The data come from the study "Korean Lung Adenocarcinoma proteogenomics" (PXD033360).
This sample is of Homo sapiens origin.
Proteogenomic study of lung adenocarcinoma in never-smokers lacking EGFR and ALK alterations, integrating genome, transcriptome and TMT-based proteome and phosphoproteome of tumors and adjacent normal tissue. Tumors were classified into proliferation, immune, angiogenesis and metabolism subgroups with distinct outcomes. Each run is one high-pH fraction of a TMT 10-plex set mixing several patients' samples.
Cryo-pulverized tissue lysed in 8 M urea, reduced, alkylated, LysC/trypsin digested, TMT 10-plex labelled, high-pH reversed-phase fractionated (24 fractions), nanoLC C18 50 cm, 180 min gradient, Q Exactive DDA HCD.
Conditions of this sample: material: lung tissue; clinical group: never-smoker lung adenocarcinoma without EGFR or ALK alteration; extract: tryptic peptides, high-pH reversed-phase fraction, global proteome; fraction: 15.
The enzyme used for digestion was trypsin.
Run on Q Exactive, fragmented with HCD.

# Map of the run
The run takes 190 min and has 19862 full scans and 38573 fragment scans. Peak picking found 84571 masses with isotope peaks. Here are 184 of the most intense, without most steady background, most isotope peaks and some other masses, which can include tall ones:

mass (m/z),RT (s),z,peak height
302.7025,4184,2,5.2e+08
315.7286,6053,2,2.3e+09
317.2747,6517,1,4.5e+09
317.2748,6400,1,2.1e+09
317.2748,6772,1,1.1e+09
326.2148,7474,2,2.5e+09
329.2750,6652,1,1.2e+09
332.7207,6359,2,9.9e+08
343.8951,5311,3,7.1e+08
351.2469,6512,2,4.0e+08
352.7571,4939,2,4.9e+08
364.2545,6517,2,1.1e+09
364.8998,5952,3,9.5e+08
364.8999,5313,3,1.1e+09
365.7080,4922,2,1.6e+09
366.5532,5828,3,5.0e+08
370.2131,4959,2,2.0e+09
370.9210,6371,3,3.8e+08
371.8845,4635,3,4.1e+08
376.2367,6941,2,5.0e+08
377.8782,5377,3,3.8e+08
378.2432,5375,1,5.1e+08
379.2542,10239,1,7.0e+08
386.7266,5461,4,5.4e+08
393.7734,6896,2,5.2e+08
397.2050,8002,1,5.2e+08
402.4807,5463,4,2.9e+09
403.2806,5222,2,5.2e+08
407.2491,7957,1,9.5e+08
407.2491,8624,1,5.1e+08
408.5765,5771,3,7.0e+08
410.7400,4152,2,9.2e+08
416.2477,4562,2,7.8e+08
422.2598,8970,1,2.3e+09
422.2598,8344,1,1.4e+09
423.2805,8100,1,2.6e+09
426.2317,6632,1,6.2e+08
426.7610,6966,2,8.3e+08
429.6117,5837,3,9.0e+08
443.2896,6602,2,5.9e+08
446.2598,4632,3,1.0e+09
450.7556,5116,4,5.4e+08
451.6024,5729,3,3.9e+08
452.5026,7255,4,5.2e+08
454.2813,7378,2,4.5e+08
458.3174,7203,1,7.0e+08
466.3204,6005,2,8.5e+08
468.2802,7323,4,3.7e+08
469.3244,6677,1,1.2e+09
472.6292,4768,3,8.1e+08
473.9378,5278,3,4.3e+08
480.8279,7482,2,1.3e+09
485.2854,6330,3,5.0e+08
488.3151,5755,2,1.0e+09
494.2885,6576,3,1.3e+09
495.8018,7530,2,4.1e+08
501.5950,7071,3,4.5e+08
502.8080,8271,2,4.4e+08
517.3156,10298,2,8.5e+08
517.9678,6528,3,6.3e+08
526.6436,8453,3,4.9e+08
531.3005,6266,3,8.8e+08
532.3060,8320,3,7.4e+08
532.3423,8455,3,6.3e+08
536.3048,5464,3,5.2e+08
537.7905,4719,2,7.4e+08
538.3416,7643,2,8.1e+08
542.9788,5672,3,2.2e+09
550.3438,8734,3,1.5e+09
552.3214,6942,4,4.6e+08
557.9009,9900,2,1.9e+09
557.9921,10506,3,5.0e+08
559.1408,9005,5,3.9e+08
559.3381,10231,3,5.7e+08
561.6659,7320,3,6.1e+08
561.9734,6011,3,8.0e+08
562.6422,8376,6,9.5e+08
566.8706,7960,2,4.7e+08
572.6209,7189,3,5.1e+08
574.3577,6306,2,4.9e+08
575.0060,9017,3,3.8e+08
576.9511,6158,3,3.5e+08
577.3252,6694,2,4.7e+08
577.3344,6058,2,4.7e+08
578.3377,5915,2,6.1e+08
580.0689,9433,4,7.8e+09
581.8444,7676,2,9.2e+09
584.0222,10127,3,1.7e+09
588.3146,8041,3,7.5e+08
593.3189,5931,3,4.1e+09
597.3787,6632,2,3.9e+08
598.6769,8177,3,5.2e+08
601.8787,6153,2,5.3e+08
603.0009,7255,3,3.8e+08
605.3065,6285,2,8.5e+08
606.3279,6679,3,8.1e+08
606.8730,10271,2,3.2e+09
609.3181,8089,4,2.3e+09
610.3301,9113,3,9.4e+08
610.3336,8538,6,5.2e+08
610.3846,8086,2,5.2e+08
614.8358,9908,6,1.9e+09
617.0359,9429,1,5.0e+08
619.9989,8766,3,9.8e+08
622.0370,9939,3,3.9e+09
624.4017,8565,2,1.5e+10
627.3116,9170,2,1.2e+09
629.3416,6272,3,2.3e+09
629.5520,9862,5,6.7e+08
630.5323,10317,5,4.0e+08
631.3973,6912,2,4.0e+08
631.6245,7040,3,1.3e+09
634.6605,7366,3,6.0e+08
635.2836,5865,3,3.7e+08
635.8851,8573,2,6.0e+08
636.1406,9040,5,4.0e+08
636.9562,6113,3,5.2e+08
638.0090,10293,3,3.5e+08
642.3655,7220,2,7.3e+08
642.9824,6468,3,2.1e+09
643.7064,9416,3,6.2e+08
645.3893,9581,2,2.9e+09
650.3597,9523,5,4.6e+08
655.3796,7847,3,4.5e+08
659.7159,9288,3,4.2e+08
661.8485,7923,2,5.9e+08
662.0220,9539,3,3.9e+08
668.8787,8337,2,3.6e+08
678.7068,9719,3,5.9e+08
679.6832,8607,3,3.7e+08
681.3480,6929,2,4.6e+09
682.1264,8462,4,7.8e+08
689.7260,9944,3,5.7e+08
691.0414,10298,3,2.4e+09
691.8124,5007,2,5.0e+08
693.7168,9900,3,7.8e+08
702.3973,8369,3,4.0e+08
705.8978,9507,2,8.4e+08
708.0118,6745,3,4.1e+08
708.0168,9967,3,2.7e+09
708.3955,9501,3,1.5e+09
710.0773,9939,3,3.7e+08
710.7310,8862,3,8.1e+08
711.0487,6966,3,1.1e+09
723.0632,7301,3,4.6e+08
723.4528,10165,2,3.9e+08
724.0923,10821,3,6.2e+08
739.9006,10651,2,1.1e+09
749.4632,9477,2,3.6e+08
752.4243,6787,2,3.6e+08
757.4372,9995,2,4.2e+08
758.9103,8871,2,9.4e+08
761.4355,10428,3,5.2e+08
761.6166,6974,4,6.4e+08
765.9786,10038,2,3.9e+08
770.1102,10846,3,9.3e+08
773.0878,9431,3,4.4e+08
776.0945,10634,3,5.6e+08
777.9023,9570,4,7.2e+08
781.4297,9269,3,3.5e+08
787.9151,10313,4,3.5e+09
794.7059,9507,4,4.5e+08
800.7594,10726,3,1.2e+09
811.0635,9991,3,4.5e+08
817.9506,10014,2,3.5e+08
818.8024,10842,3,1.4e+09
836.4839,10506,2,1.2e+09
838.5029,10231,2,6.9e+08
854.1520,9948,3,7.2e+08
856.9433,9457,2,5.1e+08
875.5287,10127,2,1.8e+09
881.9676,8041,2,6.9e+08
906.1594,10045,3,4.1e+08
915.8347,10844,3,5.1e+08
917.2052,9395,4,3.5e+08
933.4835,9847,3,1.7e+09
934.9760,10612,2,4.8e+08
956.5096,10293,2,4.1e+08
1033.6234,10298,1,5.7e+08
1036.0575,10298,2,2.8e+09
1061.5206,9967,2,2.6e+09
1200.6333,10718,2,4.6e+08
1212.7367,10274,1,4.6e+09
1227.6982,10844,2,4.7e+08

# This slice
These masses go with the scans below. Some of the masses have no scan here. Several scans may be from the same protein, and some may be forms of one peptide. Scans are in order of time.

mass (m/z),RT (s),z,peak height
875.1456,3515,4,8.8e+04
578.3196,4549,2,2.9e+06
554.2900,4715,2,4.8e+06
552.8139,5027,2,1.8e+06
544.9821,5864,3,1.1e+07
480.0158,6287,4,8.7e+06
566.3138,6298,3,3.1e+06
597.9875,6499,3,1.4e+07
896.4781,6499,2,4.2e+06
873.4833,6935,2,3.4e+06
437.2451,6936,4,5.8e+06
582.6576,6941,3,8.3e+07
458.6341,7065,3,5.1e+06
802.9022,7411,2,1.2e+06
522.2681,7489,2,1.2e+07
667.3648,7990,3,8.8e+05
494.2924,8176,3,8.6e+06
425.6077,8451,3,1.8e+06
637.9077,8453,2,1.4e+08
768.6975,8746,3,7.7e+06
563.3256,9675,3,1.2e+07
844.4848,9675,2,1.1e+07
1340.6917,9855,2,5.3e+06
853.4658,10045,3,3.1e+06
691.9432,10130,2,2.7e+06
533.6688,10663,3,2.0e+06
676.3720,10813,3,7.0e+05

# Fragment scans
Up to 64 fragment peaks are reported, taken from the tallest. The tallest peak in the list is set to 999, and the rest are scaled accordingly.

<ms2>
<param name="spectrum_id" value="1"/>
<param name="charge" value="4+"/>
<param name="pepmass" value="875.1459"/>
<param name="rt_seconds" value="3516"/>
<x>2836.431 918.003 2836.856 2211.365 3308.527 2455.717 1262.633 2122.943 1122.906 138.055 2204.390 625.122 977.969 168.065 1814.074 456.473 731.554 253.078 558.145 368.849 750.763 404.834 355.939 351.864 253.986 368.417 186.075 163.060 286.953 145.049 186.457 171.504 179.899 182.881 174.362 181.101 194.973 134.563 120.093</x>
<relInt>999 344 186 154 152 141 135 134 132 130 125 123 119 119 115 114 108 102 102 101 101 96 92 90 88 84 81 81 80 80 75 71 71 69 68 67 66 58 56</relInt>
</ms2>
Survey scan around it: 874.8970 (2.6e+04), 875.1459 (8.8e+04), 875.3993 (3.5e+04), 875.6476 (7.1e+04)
Rank 1: no peptide assigned

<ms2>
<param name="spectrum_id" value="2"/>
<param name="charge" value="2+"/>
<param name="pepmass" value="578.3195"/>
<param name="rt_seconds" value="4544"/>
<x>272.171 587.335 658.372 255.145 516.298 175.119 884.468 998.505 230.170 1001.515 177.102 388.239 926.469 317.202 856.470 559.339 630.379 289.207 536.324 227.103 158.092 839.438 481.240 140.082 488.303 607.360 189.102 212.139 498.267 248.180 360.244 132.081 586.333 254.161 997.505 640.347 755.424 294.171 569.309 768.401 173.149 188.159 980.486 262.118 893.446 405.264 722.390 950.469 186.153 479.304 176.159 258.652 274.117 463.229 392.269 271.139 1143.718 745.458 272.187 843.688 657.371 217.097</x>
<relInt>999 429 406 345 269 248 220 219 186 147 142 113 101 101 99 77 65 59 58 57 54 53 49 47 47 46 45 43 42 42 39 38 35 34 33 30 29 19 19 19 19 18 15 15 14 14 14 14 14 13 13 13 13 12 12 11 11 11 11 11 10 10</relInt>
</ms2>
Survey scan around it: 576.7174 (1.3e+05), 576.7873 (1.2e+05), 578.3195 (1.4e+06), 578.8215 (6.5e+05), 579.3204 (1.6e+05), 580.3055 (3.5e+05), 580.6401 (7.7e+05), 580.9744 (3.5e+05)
Rank 1: (+229.16)-SAQAAPEPR - 99%
From: WASH complex subunit 2A (WASHC2A, Q641Q2) (or a close relative)
Matched peaks:
272.171 y2
587.335 b4
658.372 b5
255.145 y2-17
516.298 b3
175.119 y1
884.468 b7
230.170 tag ion
388.239 b2
317.202 b1
856.470 a7
559.339 a4
630.379 a5
289.207 a1
227.103 int(PE)
158.092 y1-17
839.438 y8
481.240 y4-17
488.303 a3
498.267 y4
360.244 a2
254.161 y2-18
640.347 y6
755.424 b6
569.309 y5
768.401 y7
271.139 int(AQA)

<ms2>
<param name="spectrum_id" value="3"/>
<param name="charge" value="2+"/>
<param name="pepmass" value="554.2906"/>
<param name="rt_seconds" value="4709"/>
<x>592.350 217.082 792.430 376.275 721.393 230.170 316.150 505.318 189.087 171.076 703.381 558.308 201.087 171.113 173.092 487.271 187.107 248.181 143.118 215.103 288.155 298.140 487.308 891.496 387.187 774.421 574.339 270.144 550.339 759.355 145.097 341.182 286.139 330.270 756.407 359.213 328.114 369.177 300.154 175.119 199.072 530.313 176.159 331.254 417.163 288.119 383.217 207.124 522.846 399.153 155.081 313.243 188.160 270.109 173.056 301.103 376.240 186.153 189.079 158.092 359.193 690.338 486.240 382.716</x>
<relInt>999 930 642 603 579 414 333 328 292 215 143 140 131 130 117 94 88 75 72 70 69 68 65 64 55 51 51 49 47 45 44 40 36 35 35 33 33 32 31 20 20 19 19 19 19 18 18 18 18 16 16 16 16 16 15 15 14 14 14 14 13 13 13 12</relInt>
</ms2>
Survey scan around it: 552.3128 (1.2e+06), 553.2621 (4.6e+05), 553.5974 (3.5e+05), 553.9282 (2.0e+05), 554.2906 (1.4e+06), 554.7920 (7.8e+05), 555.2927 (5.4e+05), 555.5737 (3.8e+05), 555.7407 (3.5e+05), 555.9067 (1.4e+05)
Rank 1: TDVAESEK(+229.16) - 99%
From: WASH complex subunit 2A (WASHC2A, Q641Q2) (or a close relative)
Matched peaks:
592.350 y3
217.082 b2
792.430 y5
376.275 y1
721.393 y4
230.170 tag ion
316.150 b3
505.318 y2
189.087 a2
703.381 y4-18
201.087 int(AE)
171.113 int(VA)
173.092 int(AE-28)
187.107 int(DV-28)
143.118 int(VA-28)
215.103 int(DV)
288.155 a3
298.140 b3-18
487.308 y2-18
891.496 y6
387.187 b4
774.421 y5-18
574.339 y3-18
286.139 int(DVA)
369.177 b4-18
300.154 int(VAE)
199.072 b2-18
417.163 int(AESE)
288.119 int(AES)
270.109 int(AES-18)
359.193 a4

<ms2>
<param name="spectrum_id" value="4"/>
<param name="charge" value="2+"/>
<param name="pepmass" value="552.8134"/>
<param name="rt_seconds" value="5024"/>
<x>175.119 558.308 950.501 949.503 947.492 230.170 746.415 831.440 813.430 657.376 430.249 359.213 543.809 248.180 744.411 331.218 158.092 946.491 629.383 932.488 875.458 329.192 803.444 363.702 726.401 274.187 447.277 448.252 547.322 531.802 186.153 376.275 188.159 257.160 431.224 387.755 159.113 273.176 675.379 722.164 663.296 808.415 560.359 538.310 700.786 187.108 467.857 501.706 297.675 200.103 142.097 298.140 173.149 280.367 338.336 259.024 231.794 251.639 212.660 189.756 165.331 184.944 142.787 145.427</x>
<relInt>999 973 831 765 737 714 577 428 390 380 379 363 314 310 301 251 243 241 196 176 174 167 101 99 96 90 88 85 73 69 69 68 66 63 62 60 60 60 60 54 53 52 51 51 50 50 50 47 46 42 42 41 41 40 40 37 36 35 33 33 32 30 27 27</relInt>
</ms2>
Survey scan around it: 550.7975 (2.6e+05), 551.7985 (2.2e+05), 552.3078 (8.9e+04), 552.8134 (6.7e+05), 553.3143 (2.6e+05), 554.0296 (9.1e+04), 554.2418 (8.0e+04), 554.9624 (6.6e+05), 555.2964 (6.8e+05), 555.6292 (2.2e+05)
Rank 1: (+229.16)-EAQVSSVR - 99%
From: Junction-mediating and -regulatory protein (JMY, Q8N9B5)
Matched peaks:
175.119 y1
558.308 b3
230.170 tag ion
746.415 y7
831.440 b6
813.430 b6-18
657.376 b4
430.249 b2
359.213 b1
543.809 precursor-18(2+)
744.411 b5
331.218 a1
158.092 y1-17
629.383 a4
803.444 a6
726.401 b5-18
274.187 y2
448.252 y4
547.322 y5
257.160 y2-17
431.224 y4-17
159.113 int(VS-28)
675.379 y6
187.108 int(VS)
200.103 int(AQ)

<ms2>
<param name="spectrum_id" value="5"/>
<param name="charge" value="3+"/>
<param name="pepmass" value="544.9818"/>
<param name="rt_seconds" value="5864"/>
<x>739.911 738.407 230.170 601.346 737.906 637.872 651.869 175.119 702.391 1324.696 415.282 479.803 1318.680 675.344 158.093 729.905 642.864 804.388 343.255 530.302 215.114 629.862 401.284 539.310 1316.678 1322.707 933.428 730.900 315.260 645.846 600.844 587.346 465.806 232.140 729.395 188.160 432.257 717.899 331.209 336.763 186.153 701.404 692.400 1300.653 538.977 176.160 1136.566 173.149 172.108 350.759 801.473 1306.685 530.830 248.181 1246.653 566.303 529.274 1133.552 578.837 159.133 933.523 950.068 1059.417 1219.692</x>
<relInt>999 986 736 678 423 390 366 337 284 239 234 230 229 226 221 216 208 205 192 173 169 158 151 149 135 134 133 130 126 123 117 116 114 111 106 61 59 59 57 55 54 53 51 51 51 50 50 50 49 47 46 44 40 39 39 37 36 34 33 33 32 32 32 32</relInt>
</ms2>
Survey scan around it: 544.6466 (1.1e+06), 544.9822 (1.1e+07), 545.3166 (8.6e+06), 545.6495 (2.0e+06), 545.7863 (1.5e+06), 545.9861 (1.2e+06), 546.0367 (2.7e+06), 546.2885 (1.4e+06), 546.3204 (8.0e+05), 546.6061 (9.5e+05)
Rank 1: (+229.16)-LK(+229.16)EEENTVGR - 99%
From: Fructosamine-3-kinase (FN3K, Q9H479)
Matched peaks:
230.170 tag ion
601.346 b6(2+)
651.869 b7(2+)
175.119 y1
415.282 b3(2+)
479.803 b4(2+)
675.344 y6
158.093 y1-17
642.864 b7-18(2+)
804.388 y7
343.255 b1
215.114 y2-17
539.310 precursor-17(3+)
933.428 y8
315.260 a1
645.846 y9(2+)
232.140 y2
432.257 y4
331.209 y3
701.404 b8(2+)
692.400 b8-18(2+)
538.977 precursor-18(3+)
350.759 b2(2+)
529.274 y5-17

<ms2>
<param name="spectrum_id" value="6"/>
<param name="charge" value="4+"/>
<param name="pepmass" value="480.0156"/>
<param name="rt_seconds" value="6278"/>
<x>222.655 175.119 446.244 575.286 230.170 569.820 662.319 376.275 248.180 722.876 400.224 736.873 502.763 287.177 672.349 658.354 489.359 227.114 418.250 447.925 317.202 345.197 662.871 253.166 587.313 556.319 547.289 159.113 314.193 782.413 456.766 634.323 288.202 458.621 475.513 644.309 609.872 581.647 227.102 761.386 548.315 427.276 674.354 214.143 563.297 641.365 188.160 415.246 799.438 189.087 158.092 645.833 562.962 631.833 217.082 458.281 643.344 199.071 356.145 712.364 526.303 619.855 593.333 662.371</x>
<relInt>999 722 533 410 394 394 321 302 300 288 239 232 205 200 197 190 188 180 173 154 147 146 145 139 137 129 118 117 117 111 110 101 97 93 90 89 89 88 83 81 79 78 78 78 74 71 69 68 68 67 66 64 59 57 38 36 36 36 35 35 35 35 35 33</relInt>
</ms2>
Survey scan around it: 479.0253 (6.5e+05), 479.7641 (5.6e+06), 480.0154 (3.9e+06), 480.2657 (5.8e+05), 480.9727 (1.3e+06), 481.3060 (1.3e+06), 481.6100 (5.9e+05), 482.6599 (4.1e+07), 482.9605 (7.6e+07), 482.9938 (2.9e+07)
Rank 1: (+229.16)-SEESVSRLPEEIRR via the M+1 peak - 99%
From: Cytoskeleton-associated protein 4 (CKAP4, Q07065)
Matched peaks:
222.655 y3(2+)
175.119 y1
446.244 b2
575.286 b3
230.170 tag ion
569.820 y9-17(2+)
662.319 b4
400.224 y6(2+)
736.873 b11(2+)
502.763 b7(2+)
287.177 y4(2+)
672.349 b10(2+)
418.250 a2
447.925 y11(3+)
317.202 b1
662.871 y11-17(2+)
556.319 y4-17
547.289 a3
314.193 y2-17
782.413 y6-17
456.766 y7(2+)
634.323 a4
475.513 precursor-17(4+)
644.309 b4-18
227.102 int(PE)
761.386 b5
427.276 y3-17
214.143 y3-17(2+)
799.438 y6
189.087 int(ES-28)
158.092 y1-17
217.082 int(ES)
199.071 int(ES-18)
356.145 int(PEE)
526.303 y8-17(2+)
662.371 y11-18(2+)

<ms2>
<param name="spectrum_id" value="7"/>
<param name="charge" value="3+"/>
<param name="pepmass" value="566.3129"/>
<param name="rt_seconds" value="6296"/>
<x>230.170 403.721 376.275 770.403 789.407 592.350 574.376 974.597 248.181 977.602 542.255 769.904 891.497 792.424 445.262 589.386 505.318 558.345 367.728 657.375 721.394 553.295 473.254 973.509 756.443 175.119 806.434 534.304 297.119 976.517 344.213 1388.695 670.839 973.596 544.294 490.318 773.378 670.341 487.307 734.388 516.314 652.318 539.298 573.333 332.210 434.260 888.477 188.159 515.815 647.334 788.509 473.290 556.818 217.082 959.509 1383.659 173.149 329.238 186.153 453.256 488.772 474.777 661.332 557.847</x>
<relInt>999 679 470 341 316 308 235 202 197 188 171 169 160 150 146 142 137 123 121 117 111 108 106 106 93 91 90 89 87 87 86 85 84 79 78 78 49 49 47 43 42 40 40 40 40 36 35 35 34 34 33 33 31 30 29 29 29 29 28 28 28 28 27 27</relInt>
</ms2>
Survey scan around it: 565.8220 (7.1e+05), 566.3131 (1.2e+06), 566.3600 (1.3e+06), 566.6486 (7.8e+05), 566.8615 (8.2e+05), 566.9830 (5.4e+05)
Compared with scan 3, this peptide measures about 589.35 Da heavier. The peaks in common include that scan's y1, y2, y3, y4, y5 and y6. Shifted by that mass: that scan's b2 to 806.434 (b5 here).
Rank 1: (+229.16)-FGRTDVAESEK(+229.16) - 99%
From: WASH complex subunit 2A (WASHC2A, Q641Q2) (or a close relative)
Matched peaks:
230.170 tag ion
403.721 b5(2+)
376.275 y1
789.407 b5-17
592.350 y3
891.497 y6
792.424 y5
505.318 y2
721.394 y4
553.295 b8(2+)
806.434 b5
544.294 b8-18(2+)
487.307 y2-18
573.333 b3-17
434.260 b2
888.477 b6-17
959.509 b7-17
453.256 b6(2+)
488.772 b7(2+)
661.332 b10(2+)

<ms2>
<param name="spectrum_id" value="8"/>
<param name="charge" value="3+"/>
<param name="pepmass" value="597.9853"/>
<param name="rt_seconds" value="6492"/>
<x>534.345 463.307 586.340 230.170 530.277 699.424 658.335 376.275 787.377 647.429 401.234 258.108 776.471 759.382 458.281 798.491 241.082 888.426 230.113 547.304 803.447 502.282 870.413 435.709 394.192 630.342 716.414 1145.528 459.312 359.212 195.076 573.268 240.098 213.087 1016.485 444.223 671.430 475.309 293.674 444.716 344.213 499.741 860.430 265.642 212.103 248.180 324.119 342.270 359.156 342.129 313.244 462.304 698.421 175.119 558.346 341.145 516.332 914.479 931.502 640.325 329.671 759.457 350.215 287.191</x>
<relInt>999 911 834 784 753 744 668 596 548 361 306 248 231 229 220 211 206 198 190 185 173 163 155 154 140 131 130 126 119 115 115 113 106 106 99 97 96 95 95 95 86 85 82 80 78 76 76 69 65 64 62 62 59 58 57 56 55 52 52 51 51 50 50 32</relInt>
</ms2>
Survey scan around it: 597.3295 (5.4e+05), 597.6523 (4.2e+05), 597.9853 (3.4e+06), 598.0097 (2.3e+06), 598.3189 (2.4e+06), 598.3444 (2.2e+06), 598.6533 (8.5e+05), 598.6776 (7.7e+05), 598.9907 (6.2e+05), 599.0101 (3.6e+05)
Rank 1: (+229.16)-GGGEQETQELASK(+229.16) - 99%
From: Transcriptional regulator protein Pur-beta (PURB, Q96QR8)
Matched peaks:
534.345 y3
463.307 y2
230.170 tag ion
530.277 b4
658.335 b5
376.275 y1
787.377 b6
647.429 y4
401.234 b3
258.108 int(EQ)
776.471 y5
759.382 a6
888.426 b7
230.113 int(TQ)
502.282 a4
870.413 b7-18
630.342 a5
1145.528 b9
240.098 int(EQ-18)
1016.485 b8
344.213 b2
860.430 a7
212.103 int(TQ-18)
359.156 int(QET)
341.145 int(QET-18)
516.332 y3-18
640.325 b5-18
287.191 b1

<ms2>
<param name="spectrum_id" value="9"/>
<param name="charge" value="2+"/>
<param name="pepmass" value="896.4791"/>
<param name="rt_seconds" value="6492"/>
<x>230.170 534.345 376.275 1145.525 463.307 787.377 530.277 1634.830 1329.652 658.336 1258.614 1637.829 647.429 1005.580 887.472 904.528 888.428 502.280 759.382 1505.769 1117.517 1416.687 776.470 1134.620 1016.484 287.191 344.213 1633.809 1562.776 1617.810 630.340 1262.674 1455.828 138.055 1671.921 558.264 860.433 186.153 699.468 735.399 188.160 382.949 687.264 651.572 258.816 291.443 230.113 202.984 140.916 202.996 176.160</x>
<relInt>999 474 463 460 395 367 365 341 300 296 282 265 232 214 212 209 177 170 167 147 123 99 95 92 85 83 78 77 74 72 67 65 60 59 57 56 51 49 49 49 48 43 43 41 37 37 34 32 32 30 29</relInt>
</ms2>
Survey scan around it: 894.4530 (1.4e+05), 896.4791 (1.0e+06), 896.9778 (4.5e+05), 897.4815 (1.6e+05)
Same neutral mass as scan 8, at another charge and at about the same time. Recurring here: scan 8's b7, b8, b9, y1, y2, y3, y4 and y5.
Rank 1: (+229.16)-GGGEQETQELASK(+229.16) - 99%
From: Transcriptional regulator protein Pur-beta (PURB, Q96QR8)
Matched peaks:
230.170 tag ion
534.345 y3
376.275 y1
1145.525 b9
463.307 y2
787.377 b6
530.277 b4
1329.652 b11
658.336 b5
1258.614 b10
647.429 y4
1005.580 y7
887.472 precursor-18(2+)
904.528 y6
888.428 b7
502.280 a4
759.382 a6
1505.769 y12
1416.687 b12
776.470 y5
1134.620 y8
1016.484 b8
287.191 b1
344.213 b2
630.340 a5
1262.674 y9
860.433 a7
230.113 int(TQ)

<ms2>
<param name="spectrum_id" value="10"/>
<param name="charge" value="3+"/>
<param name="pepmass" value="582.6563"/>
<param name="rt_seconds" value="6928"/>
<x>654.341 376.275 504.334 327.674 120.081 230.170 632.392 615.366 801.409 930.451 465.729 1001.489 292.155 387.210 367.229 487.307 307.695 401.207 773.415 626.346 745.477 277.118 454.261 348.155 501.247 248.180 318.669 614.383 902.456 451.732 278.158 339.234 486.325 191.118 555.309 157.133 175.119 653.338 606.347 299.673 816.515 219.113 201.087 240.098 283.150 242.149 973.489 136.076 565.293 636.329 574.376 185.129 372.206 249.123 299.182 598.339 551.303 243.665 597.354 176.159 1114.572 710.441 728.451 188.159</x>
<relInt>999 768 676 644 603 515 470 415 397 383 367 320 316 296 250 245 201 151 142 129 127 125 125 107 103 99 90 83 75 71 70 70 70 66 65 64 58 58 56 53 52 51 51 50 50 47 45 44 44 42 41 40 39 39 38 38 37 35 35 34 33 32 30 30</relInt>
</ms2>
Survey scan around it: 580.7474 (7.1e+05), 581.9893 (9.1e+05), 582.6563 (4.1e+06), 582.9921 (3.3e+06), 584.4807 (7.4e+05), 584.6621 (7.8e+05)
Rank 1: (+229.16)-HSEAFEALQQK(+229.16) - 99%
From: Cytoskeleton-associated protein 4 (CKAP4, Q07065)
Matched peaks:
654.341 b4
376.275 y1
504.334 y2
327.674 b4(2+)
120.081 imm. F
230.170 tag ion
632.392 y3
615.366 y3-17
801.409 b5
930.451 b6
465.729 b6(2+)
1001.489 b7
292.155 b3(2+)
367.229 b1
487.307 y2-17
401.207 b5(2+)
773.415 a5
626.346 a4
745.477 y4
277.118 int(FE)
454.261 b2
348.155 int(EAF)
501.247 b7(2+)
318.669 b4-18(2+)
614.383 y3-18
902.456 a6
339.234 a1
486.325 y2-18
191.118 int(AF-28)
555.309 a3
157.133 int(AL-28)
816.515 y5
219.113 int(AF)
201.087 int(EA)
283.150 b3-18(2+)
242.149 int(LQ)
973.489 a7
565.293 b3-18
636.329 b4-18
185.129 int(AL)
249.123 int(FE-28)
1114.572 b8
728.451 y4-17

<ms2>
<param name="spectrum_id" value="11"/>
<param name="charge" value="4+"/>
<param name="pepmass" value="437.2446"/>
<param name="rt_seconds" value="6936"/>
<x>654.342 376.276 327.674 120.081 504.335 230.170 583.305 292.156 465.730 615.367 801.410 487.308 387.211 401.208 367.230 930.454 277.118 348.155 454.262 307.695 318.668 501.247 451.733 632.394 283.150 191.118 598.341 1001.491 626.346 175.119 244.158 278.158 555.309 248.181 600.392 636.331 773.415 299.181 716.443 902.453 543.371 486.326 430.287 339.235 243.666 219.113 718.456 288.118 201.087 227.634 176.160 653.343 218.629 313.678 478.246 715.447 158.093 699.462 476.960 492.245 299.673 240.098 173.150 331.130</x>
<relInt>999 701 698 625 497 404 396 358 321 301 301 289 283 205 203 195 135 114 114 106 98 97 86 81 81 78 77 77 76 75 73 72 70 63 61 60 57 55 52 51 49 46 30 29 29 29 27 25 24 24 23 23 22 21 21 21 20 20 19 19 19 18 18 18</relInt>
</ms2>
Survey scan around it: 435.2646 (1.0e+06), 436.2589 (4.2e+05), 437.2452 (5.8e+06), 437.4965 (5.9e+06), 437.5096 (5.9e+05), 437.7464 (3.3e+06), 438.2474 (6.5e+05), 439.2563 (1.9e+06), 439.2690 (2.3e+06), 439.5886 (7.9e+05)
The same neutral mass as scan 10, in a different charge state and at about the same time. Shared peaks include that scan's b5(2+), b6, b6(2+), b7, b7(2+), y1, y2 and y3.
Rank 1: (+229.16)-HSEAFEALQQK(+229.16) - 99%
From: Cytoskeleton-associated protein 4 (CKAP4, Q07065)
Matched peaks:
654.342 b4
376.276 y1
327.674 b4(2+)
120.081 imm. F
504.335 y2
230.170 tag ion
583.305 b3
292.156 b3(2+)
465.730 b6(2+)
615.367 y3-17
801.410 b5
487.308 y2-17
401.208 b5(2+)
367.230 b1
930.454 b6
277.118 int(FE)
348.155 int(EAF)
454.262 b2
318.668 b4-18(2+)
501.247 b7(2+)
632.394 y3
283.150 b3-18(2+)
191.118 int(AF-28)
1001.491 b7
626.346 a4
244.158 y2-17(2+)
555.309 a3
636.331 b4-18
773.415 a5
902.453 a6
486.326 y2-18
339.235 a1
219.113 int(AF)
288.118 int(SEA)
201.087 int(EA)
227.634 b2(2+)
218.629 b2-18(2+)
492.245 b7-18(2+)

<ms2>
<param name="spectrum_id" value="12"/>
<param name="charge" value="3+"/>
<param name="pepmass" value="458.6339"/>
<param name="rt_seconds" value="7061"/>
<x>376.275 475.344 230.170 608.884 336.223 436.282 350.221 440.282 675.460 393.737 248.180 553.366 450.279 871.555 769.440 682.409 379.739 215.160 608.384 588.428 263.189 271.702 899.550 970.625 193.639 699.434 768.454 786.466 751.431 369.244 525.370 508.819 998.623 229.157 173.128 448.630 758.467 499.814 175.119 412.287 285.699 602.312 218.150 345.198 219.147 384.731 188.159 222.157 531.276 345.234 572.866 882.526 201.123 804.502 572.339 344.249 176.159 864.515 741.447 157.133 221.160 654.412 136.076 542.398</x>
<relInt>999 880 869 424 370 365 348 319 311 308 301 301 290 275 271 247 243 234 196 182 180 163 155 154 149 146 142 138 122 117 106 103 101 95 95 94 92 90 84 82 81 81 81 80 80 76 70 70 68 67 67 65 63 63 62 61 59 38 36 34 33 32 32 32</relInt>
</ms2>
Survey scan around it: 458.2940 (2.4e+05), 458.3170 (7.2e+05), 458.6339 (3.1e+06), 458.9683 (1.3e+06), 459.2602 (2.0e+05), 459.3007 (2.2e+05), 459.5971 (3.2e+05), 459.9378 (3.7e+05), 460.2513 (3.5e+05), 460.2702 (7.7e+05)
Rank 1: (+229.16)-RAIESLVK(+229.16) - 99%
From: Mothers against decapentaplegic homolog 4 (SMAD4, Q13485) (or a close relative)
Matched peaks:
376.275 y1
475.344 y2
230.170 tag ion
350.221 b4(2+)
440.282 b2-17
675.460 y4
393.737 b5(2+)
553.366 b3-17
450.279 b6(2+)
871.555 a6
769.440 b5-17
682.409 b4-17
588.428 y3
899.550 b6
970.625 a7
193.639 b1(2+)
699.434 b4
768.454 b5-18
786.466 b5
998.623 b7
229.157 b2(2+)
173.128 int(SL-28)
758.467 a5
499.814 b7(2+)
285.699 b3(2+)
384.731 b5-18(2+)
882.526 b6-17
201.123 int(SL)
804.502 y5
542.398 a3

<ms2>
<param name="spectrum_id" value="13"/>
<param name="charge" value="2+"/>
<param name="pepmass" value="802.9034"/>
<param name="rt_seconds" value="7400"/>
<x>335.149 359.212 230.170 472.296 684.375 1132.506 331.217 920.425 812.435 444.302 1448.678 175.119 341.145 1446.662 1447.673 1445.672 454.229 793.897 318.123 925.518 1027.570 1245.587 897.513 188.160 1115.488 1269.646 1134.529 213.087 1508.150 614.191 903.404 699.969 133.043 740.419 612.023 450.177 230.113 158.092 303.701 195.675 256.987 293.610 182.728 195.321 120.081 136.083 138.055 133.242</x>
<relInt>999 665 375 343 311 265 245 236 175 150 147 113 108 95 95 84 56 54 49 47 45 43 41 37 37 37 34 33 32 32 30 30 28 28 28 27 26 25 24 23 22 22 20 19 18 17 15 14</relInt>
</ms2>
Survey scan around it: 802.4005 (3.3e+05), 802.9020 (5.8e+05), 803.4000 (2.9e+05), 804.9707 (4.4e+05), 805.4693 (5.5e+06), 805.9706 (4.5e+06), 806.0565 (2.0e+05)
Rank 1: (+229.16)-ELPDQITQDC(+57.02)R via the M+1 peak - 99%
From: Stabilin-1 (STAB1, Q9NY15)
Matched peaks:
335.149 y2
359.212 b1
230.170 tag ion
472.296 b2
684.375 b4
1132.506 y9
331.217 a1
920.425 y7
812.435 b5
444.302 a2
175.119 y1
341.145 int(PDQ)
454.229 int(LPDQ)
318.123 y2-17
925.518 b6
1245.587 y10
1115.488 y9-17
1269.646 b9
213.087 int(PD)
903.404 y7-17
133.043 imm. C(cam)
450.177 y3
230.113 int(TQ)
158.092 y1-17

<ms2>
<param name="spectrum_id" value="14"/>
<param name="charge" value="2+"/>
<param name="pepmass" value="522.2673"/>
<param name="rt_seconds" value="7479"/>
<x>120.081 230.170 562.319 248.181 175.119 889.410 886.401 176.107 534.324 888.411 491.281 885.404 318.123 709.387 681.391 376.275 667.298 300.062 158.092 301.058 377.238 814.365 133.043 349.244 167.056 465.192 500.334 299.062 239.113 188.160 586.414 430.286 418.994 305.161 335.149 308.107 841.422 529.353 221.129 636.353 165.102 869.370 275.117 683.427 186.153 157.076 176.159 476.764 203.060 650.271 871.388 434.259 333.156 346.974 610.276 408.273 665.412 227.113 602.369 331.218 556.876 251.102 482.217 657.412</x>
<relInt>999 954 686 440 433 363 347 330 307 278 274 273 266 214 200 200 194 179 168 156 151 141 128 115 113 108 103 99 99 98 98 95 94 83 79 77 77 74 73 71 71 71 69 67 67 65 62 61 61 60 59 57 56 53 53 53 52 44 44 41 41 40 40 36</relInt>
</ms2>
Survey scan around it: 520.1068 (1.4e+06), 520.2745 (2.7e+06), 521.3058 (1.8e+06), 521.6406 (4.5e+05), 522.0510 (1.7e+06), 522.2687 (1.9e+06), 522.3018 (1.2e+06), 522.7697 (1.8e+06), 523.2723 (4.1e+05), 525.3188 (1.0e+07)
Rank 1: (+229.16)-FGGAFC(+57.02)R - 99%
From: Transcriptional regulator protein Pur-beta (PURB, Q96QR8)
Matched peaks:
120.081 imm. F
230.170 tag ion
562.319 b4
175.119 y1
534.324 a4
491.281 b3
318.123 y2-17
709.387 b5
681.391 a5
667.298 y6
158.092 y1-17
377.238 b1
133.043 imm. C(cam)
349.244 a1
465.192 y3-17
335.149 y2
650.271 y6-17
434.259 b2
333.156 int(GGAF)
610.276 y5
482.217 y3

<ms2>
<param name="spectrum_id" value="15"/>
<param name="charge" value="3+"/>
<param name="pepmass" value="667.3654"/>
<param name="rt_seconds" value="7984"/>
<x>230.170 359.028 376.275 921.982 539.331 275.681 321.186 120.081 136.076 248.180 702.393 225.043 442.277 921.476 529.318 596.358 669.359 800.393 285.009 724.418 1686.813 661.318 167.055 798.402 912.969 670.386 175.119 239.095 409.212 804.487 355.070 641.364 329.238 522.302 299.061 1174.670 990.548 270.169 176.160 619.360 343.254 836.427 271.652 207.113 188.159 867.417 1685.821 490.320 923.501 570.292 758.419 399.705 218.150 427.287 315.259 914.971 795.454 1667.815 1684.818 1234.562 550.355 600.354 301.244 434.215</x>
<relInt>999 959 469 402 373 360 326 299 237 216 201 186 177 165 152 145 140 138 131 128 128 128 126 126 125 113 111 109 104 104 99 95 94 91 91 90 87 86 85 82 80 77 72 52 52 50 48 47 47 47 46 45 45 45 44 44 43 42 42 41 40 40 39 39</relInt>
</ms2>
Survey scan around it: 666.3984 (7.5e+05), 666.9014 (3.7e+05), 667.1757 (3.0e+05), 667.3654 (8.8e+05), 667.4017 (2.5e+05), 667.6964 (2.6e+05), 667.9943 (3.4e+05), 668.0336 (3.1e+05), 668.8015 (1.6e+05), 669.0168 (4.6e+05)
Rank 1: (+229.16)-VC(+57.02)GDRIFGAAGAGYK(+229.16) - 99%
From: Inositol polyphosphate 1-phosphatase (INPP1, P49441)
Matched peaks:
230.170 tag ion
376.275 y1
120.081 imm. F
136.076 imm. Y
596.358 y3
800.393 b5-17
724.418 y5
661.318 b4
670.386 y11(2+)
409.212 b5(2+)
329.238 b1
836.427 y14(2+)
795.454 y6
301.244 a1

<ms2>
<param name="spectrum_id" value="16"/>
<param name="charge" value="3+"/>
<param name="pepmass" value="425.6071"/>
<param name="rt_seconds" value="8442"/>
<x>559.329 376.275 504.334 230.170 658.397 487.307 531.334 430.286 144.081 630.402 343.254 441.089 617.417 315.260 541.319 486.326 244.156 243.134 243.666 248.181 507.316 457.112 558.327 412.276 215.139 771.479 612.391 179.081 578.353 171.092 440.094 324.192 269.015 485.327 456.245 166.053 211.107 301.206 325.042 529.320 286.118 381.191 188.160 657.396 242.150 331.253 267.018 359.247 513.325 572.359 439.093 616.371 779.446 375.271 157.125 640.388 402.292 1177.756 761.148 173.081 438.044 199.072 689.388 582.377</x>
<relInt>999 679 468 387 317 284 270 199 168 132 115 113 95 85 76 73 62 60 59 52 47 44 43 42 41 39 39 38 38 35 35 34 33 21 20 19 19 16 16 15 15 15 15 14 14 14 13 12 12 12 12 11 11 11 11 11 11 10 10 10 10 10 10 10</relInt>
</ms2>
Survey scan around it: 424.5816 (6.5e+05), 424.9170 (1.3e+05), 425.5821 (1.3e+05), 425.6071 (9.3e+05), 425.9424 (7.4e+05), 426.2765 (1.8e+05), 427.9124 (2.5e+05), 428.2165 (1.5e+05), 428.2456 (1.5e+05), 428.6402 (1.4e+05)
Rank 1: (+229.16)-ISEVLQK(+229.16) - 98%
From: Cytoskeleton-associated protein 4 (CKAP4, Q07065)
Matched peaks:
559.329 b3
376.275 y1
504.334 y2
230.170 tag ion
658.397 b4
487.307 y2-17
531.334 a3
430.286 b2
630.402 a4
343.254 b1
617.417 y3
315.260 a1
541.319 b3-18
486.326 y2-18
244.156 y2-17(2+)
412.276 b2-18
771.479 b5
242.150 int(LQ)
359.247 y1-17
640.388 b4-18
402.292 a2

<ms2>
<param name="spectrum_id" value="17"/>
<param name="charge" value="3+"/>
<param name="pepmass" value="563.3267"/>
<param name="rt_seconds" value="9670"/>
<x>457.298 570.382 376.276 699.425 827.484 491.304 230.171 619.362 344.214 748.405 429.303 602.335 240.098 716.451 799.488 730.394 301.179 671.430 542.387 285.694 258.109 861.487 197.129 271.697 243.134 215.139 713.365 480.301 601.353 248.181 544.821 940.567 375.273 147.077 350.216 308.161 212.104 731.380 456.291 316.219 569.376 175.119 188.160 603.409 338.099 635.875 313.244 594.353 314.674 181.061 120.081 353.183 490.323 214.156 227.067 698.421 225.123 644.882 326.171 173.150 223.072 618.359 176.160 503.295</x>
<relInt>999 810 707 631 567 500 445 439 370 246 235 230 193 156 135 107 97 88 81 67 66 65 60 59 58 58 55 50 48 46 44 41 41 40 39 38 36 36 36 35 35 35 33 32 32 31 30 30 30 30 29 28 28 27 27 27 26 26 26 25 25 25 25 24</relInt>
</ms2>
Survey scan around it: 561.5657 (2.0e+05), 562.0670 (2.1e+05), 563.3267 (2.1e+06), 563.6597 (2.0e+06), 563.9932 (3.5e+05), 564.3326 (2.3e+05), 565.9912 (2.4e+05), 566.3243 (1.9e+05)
Rank 1: (+229.16)-NLIEQLEQDK(+229.16) - 99%
From: Golgin subfamily A member 4 (GOLGA4, Q13439)
Matched peaks:
457.298 b2
570.382 b3
376.276 y1
699.425 b4
827.484 b5
491.304 y2
230.171 tag ion
619.362 y3
344.214 b1
748.405 y4
429.303 a2
602.335 y3-17
240.098 int(EQ-18)
799.488 a5
730.394 y4-18
301.179 y3-18(2+)
671.430 a4
542.387 a3
258.109 int(EQ)
861.487 y5
243.134 int(IE)
215.139 int(IE-28)
601.353 y3-18
940.567 b6
731.380 y4-17
316.219 a1
225.123 int(IE-18)

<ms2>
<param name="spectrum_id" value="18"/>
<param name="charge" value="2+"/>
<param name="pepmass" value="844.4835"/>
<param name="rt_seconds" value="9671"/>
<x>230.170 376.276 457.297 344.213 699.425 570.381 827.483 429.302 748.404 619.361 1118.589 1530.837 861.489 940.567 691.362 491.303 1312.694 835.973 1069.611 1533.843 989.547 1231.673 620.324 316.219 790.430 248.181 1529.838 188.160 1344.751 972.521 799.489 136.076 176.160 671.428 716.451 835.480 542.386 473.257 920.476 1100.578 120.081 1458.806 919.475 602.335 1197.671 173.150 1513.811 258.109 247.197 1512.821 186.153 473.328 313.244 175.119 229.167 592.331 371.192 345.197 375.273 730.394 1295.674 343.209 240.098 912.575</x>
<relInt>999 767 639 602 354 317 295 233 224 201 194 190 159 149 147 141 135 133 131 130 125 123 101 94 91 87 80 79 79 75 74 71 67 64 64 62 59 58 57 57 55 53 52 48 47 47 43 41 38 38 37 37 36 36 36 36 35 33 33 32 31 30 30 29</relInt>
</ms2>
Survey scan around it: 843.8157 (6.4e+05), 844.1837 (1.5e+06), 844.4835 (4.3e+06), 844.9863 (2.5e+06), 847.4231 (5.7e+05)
The same neutral mass as scan 17, at another charge and at about the same time. Recurring here: scan 17's b4, b5, b6, y1, y2, y3, y4 and y5.
Rank 1: (+229.16)-NLIEQLEQDK(+229.16) - 99%
From: Golgin subfamily A member 4 (GOLGA4, Q13439)
Matched peaks:
230.170 tag ion
376.276 y1
457.297 b2
344.213 b1
699.425 b4
570.381 b3
827.483 b5
429.302 a2
748.404 y4
619.361 y3
1118.589 y7
861.489 y5
940.567 b6
491.303 y2
1312.694 b9
835.973 precursor-17(2+)
1069.611 b7
989.547 y6
1231.673 y8
316.219 a1
1344.751 y9
972.521 y6-17
799.489 a5
671.428 a4
835.480 precursor-18(2+)
542.386 a3
1100.578 y7-18
602.335 y3-17
1197.671 b8
258.109 int(EQ)
371.192 int(IEQ)
730.394 y4-18
1295.674 b9-17
240.098 int(EQ-18)
912.575 a6

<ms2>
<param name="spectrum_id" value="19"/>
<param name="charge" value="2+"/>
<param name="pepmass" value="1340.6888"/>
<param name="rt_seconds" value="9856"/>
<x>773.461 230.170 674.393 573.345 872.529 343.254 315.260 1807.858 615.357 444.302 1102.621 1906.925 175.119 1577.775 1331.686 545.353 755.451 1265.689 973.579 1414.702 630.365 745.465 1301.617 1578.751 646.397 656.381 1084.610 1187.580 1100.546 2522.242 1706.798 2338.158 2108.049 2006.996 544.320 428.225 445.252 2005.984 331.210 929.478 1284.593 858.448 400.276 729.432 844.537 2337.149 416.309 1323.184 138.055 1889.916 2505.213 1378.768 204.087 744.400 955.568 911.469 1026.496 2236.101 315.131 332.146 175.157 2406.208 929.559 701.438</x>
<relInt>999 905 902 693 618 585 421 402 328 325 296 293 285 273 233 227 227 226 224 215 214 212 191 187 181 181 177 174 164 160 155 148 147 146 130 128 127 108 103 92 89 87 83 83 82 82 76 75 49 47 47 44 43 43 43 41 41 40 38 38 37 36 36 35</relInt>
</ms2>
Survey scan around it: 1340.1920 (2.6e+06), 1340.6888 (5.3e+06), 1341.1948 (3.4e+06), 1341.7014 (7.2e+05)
Rank 1: (+229.16)-LTETVVTEYLNSGNANEAVNGVR via the M+1 peak - 99%
From: Eukaryotic translation initiation factor 4 gamma 2 (EIF4G2, P78344)
Matched peaks:
773.461 b5
230.170 tag ion
674.393 b4
573.345 b3
872.529 b6
343.254 b1
315.260 a1
1807.858 y17
615.357 y6
444.302 b2
1102.621 b8
1906.925 y18
175.119 y1
1577.775 y15
1331.686 precursor-17(2+)
545.353 a3
755.451 b5-18
1265.689 b9
973.579 b7
1414.702 y14
745.465 a5
1301.617 y13
646.397 a4
656.381 b4-18
1084.610 b8-18
1187.580 y12
1100.546 y11
1706.798 y16
2338.158 y22+i
2006.996 y19+i
544.320 y5
428.225 y4-17
445.252 y4
2005.984 y19
331.210 y3
929.478 y9
1284.593 y13-17
858.448 y8
844.537 a6
2337.149 y22
416.309 a2
1889.916 y18-17
1378.768 b10
744.400 y7
955.568 b7-18
911.469 y9-18
1026.496 y10-17
2236.101 y21
315.131 int(ANE)
332.146 int(TET)
2406.208 b21

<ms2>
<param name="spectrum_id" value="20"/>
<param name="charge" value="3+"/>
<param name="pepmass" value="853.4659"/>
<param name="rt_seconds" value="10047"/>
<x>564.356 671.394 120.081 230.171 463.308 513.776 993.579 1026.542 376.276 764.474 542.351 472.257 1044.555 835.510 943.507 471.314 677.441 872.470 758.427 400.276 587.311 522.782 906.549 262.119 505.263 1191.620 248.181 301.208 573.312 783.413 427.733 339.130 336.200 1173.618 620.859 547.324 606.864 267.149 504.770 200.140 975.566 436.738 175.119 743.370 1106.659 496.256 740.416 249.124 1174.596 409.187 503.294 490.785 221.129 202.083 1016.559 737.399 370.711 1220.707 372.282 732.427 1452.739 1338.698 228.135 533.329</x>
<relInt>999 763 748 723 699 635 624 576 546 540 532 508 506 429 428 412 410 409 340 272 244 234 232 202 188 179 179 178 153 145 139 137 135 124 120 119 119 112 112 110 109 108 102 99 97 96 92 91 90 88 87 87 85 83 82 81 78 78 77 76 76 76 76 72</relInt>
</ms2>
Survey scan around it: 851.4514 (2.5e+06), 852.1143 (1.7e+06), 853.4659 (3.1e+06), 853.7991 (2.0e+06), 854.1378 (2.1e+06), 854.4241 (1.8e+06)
Rank 1: (+229.16)-AVAAESNATFFNISAASLTSK(+229.16) - 99%
From: Spastin (SPAST, Q9UBP0)
Matched peaks:
564.356 y3
671.394 b5
120.081 imm. F
230.171 tag ion
463.308 y2
993.579 y8
1026.542 b9-18
376.276 y1
764.474 y5
542.351 b4
1044.555 b9
835.510 y6
943.507 b8
471.314 b3
677.441 y4
872.470 b7
758.427 b6
400.276 b2
906.549 y7
262.119 int(FN)
1191.620 b10
301.208 b1
1173.618 b10-18
547.324 y3-17
200.140 int(NI-28)
975.566 y8-18
1106.659 y9
740.416 b6-18
249.124 int(TF)
1174.596 b10-17
409.187 int(FFN)
221.129 int(TF-28)
202.083 int(SN)
1016.559 a9
1220.707 y10
372.282 a2
1452.739 b12
1338.698 b11
228.135 int(NI)

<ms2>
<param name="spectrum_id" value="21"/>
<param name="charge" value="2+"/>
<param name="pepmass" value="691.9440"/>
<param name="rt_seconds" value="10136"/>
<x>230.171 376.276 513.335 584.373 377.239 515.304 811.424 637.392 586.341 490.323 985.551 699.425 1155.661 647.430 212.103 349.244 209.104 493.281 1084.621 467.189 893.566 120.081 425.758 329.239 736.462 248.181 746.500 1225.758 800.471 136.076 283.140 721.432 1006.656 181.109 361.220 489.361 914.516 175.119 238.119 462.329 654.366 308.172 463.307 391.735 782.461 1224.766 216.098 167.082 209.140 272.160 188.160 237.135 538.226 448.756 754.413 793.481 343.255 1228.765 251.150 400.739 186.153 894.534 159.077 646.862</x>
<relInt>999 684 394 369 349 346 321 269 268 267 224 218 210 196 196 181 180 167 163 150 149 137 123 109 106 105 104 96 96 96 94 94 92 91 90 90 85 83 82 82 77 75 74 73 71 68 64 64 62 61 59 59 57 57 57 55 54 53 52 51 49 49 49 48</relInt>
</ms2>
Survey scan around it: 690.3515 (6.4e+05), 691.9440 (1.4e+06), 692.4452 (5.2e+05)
Rank 1: (+229.16)-FIFVGTLK(+229.16) - 99%
From: OTU domain-containing protein 7B (OTUD7B, Q6GQQ9)
Matched peaks:
230.171 tag ion
376.276 y1
377.239 b1
637.392 b3
490.323 b2
647.430 y4
349.244 a1
893.566 y6
120.081 imm. F
736.462 b4
746.500 y5
1006.656 y7
489.361 y2
462.329 a2
272.160 int(GTL)
793.481 b5
894.534 b6

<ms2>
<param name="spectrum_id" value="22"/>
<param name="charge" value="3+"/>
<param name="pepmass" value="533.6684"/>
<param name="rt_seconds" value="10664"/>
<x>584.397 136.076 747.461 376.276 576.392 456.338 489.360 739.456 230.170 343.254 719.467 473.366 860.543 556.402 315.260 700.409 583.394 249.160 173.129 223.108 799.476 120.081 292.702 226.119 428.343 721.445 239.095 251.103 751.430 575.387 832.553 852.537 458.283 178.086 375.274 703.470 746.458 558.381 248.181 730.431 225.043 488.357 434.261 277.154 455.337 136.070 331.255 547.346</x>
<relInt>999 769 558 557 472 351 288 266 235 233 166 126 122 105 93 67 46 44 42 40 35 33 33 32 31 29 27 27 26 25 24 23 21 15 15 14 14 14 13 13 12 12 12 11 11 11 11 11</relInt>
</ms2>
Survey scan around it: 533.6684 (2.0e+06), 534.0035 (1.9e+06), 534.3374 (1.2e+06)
Rank 1: (+229.16)-LLQYLYSLK(+229.16) - 99%
From: Protein farnesyltransferase subunit beta (FNTB, P49356)
Matched peaks:
584.397 b3
136.076 imm. Y
747.461 b4
376.276 y1
576.392 y3
456.338 b2
489.360 y2
739.456 y4
230.170 tag ion
343.254 b1
719.467 a4
860.543 b5
556.402 a3
315.260 a1
249.160 int(YL-28)
223.108 int(YS-28)
428.343 a2
721.445 y4-18
251.103 int(YS)
832.553 a5
852.537 y5
558.381 y3-18
730.431 b4-17
277.154 int(YL)

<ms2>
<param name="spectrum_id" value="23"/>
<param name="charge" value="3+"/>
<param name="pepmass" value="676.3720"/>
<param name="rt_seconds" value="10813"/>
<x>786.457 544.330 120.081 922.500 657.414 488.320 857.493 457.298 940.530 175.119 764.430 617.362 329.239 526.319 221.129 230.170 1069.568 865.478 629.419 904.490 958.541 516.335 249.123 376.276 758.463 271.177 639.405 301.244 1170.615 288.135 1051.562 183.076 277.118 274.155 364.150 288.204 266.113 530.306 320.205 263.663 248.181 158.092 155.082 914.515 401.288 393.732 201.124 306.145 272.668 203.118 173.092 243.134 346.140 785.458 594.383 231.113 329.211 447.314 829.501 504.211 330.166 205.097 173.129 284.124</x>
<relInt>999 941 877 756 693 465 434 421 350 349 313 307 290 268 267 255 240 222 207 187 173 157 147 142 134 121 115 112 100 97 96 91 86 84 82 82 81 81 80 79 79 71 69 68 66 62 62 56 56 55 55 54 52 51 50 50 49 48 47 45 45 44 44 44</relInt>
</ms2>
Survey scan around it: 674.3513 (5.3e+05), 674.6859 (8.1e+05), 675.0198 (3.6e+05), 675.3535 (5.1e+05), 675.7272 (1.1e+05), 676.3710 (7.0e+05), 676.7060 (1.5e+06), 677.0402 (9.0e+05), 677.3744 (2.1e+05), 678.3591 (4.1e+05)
Rank 1: (+229.16)-VQSLQ(+0.98)ATFGTFESILR - 99%
From: Cytoskeleton-associated protein 4 (CKAP4, Q07065)
Matched peaks:
786.457 b5
544.330 b3
120.081 imm. F
922.500 y8
657.414 b4
488.320 y4
857.493 b6
457.298 b2
940.530 b7-18
175.119 y1
764.430 y6
617.362 y5
329.239 b1
526.319 b3-18
221.129 int(TF-28)
230.170 tag ion
1069.568 y9
865.478 y7
629.419 a4
904.490 y8-18
958.541 b7
516.335 a3
249.123 int(TF)
758.463 a5
271.177 y2-17
639.405 b4-18
301.244 a1
1170.615 y10
288.135 int(TFG-18)
1051.562 y9-18
277.118 int(FE)
364.150 int(FES)
288.204 y2
158.092 y1-17
155.082 int(AT-18)
401.288 y3
201.124 int(SL)
306.145 int(TFG)
173.092 int(AT)
243.134 int(LQ(+0.98))
346.140 int(FES-18)
231.113 int(TF-18)
829.501 a6
330.166 int(SLQ(+0.98))
205.097 int(FG)
173.129 int(SL-28)

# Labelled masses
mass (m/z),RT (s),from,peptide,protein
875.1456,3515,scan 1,unknown,-
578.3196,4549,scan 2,(+229.16)-SAQAAPEPR,WASHC2A (or a close relative)
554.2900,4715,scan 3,TDVAESEK(+229.16),WASHC2A (or a close relative)
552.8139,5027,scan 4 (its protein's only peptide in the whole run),(+229.16)-EAQVSSVR,JMY (rests on one peptide)
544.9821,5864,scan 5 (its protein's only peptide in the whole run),(+229.16)-LK(+229.16)EEENTVGR,FN3K (rests on one peptide)
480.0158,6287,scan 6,(+229.16)-SEESVSRLPEEIRR via the M+1 peak,CKAP4
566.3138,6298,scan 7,(+229.16)-FGRTDVAESEK(+229.16),WASHC2A (or a close relative)
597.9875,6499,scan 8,(+229.16)-GGGEQETQELASK(+229.16),PURB
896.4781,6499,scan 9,(+229.16)-GGGEQETQELASK(+229.16),PURB
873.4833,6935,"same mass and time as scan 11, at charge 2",(+229.16)-HSEAFEALQQK(+229.16),CKAP4
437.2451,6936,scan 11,(+229.16)-HSEAFEALQQK(+229.16),CKAP4
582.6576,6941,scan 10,(+229.16)-HSEAFEALQQK(+229.16),CKAP4
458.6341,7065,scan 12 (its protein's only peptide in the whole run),(+229.16)-RAIESLVK(+229.16),SMAD4 (or a close relative) (rests on one peptide)
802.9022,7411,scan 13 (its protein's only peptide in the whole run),(+229.16)-ELPDQITQDC(+57.02)R via the M+1 peak,STAB1 (rests on one peptide)
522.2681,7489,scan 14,(+229.16)-FGGAFC(+57.02)R,PURB
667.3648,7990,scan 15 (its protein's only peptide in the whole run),(+229.16)-VC(+57.02)GDRIFGAAGAGYK(+229.16),INPP1 (rests on one peptide)
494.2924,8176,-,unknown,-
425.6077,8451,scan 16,(+229.16)-ISEVLQK(+229.16),CKAP4
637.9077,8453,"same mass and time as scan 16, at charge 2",(+229.16)-ISEVLQK(+229.16),CKAP4
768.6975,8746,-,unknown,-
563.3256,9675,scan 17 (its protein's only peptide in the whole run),(+229.16)-NLIEQLEQDK(+229.16),GOLGA4 (rests on one peptide)
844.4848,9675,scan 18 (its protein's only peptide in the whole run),(+229.16)-NLIEQLEQDK(+229.16),GOLGA4 (rests on one peptide)
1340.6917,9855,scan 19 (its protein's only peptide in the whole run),(+229.16)-LTETVVTEYLNSGNANEAVNGVR via the M+1 peak,EIF4G2 (rests on one peptide)
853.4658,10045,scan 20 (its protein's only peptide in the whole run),(+229.16)-AVAAESNATFFNISAASLTSK(+229.16),SPAST (rests on one peptide)
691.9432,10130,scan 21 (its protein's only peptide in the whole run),(+229.16)-FIFVGTLK(+229.16),OTUD7B (rests on one peptide)
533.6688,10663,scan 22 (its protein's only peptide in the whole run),(+229.16)-LLQYLYSLK(+229.16),FNTB (rests on one peptide)
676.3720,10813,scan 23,(+229.16)-VQSLQ(+0.98)ATFGTFESILR,CKAP4

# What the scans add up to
- Scans 2, 3 and 7: 3 peptides of WASH complex subunit 2A (WASHC2A, Q641Q2). These scans cover residues 755-765 and 1314-1322 of its 1341 residues. Each could also come from a close relative.
- Scans 6, 10, 11, 16 and 23: 4 peptides of Cytoskeleton-associated protein 4 (CKAP4, Q07065). These scans cover residues 162-177, 200-206, 359-372 and 395-405 of its 602 residues.
- Scans 8, 9 and 14: 2 peptides of Transcriptional regulator protein Pur-beta (PURB, Q96QR8). These scans cover residues 25-37 and 268-274 of its 312 residues.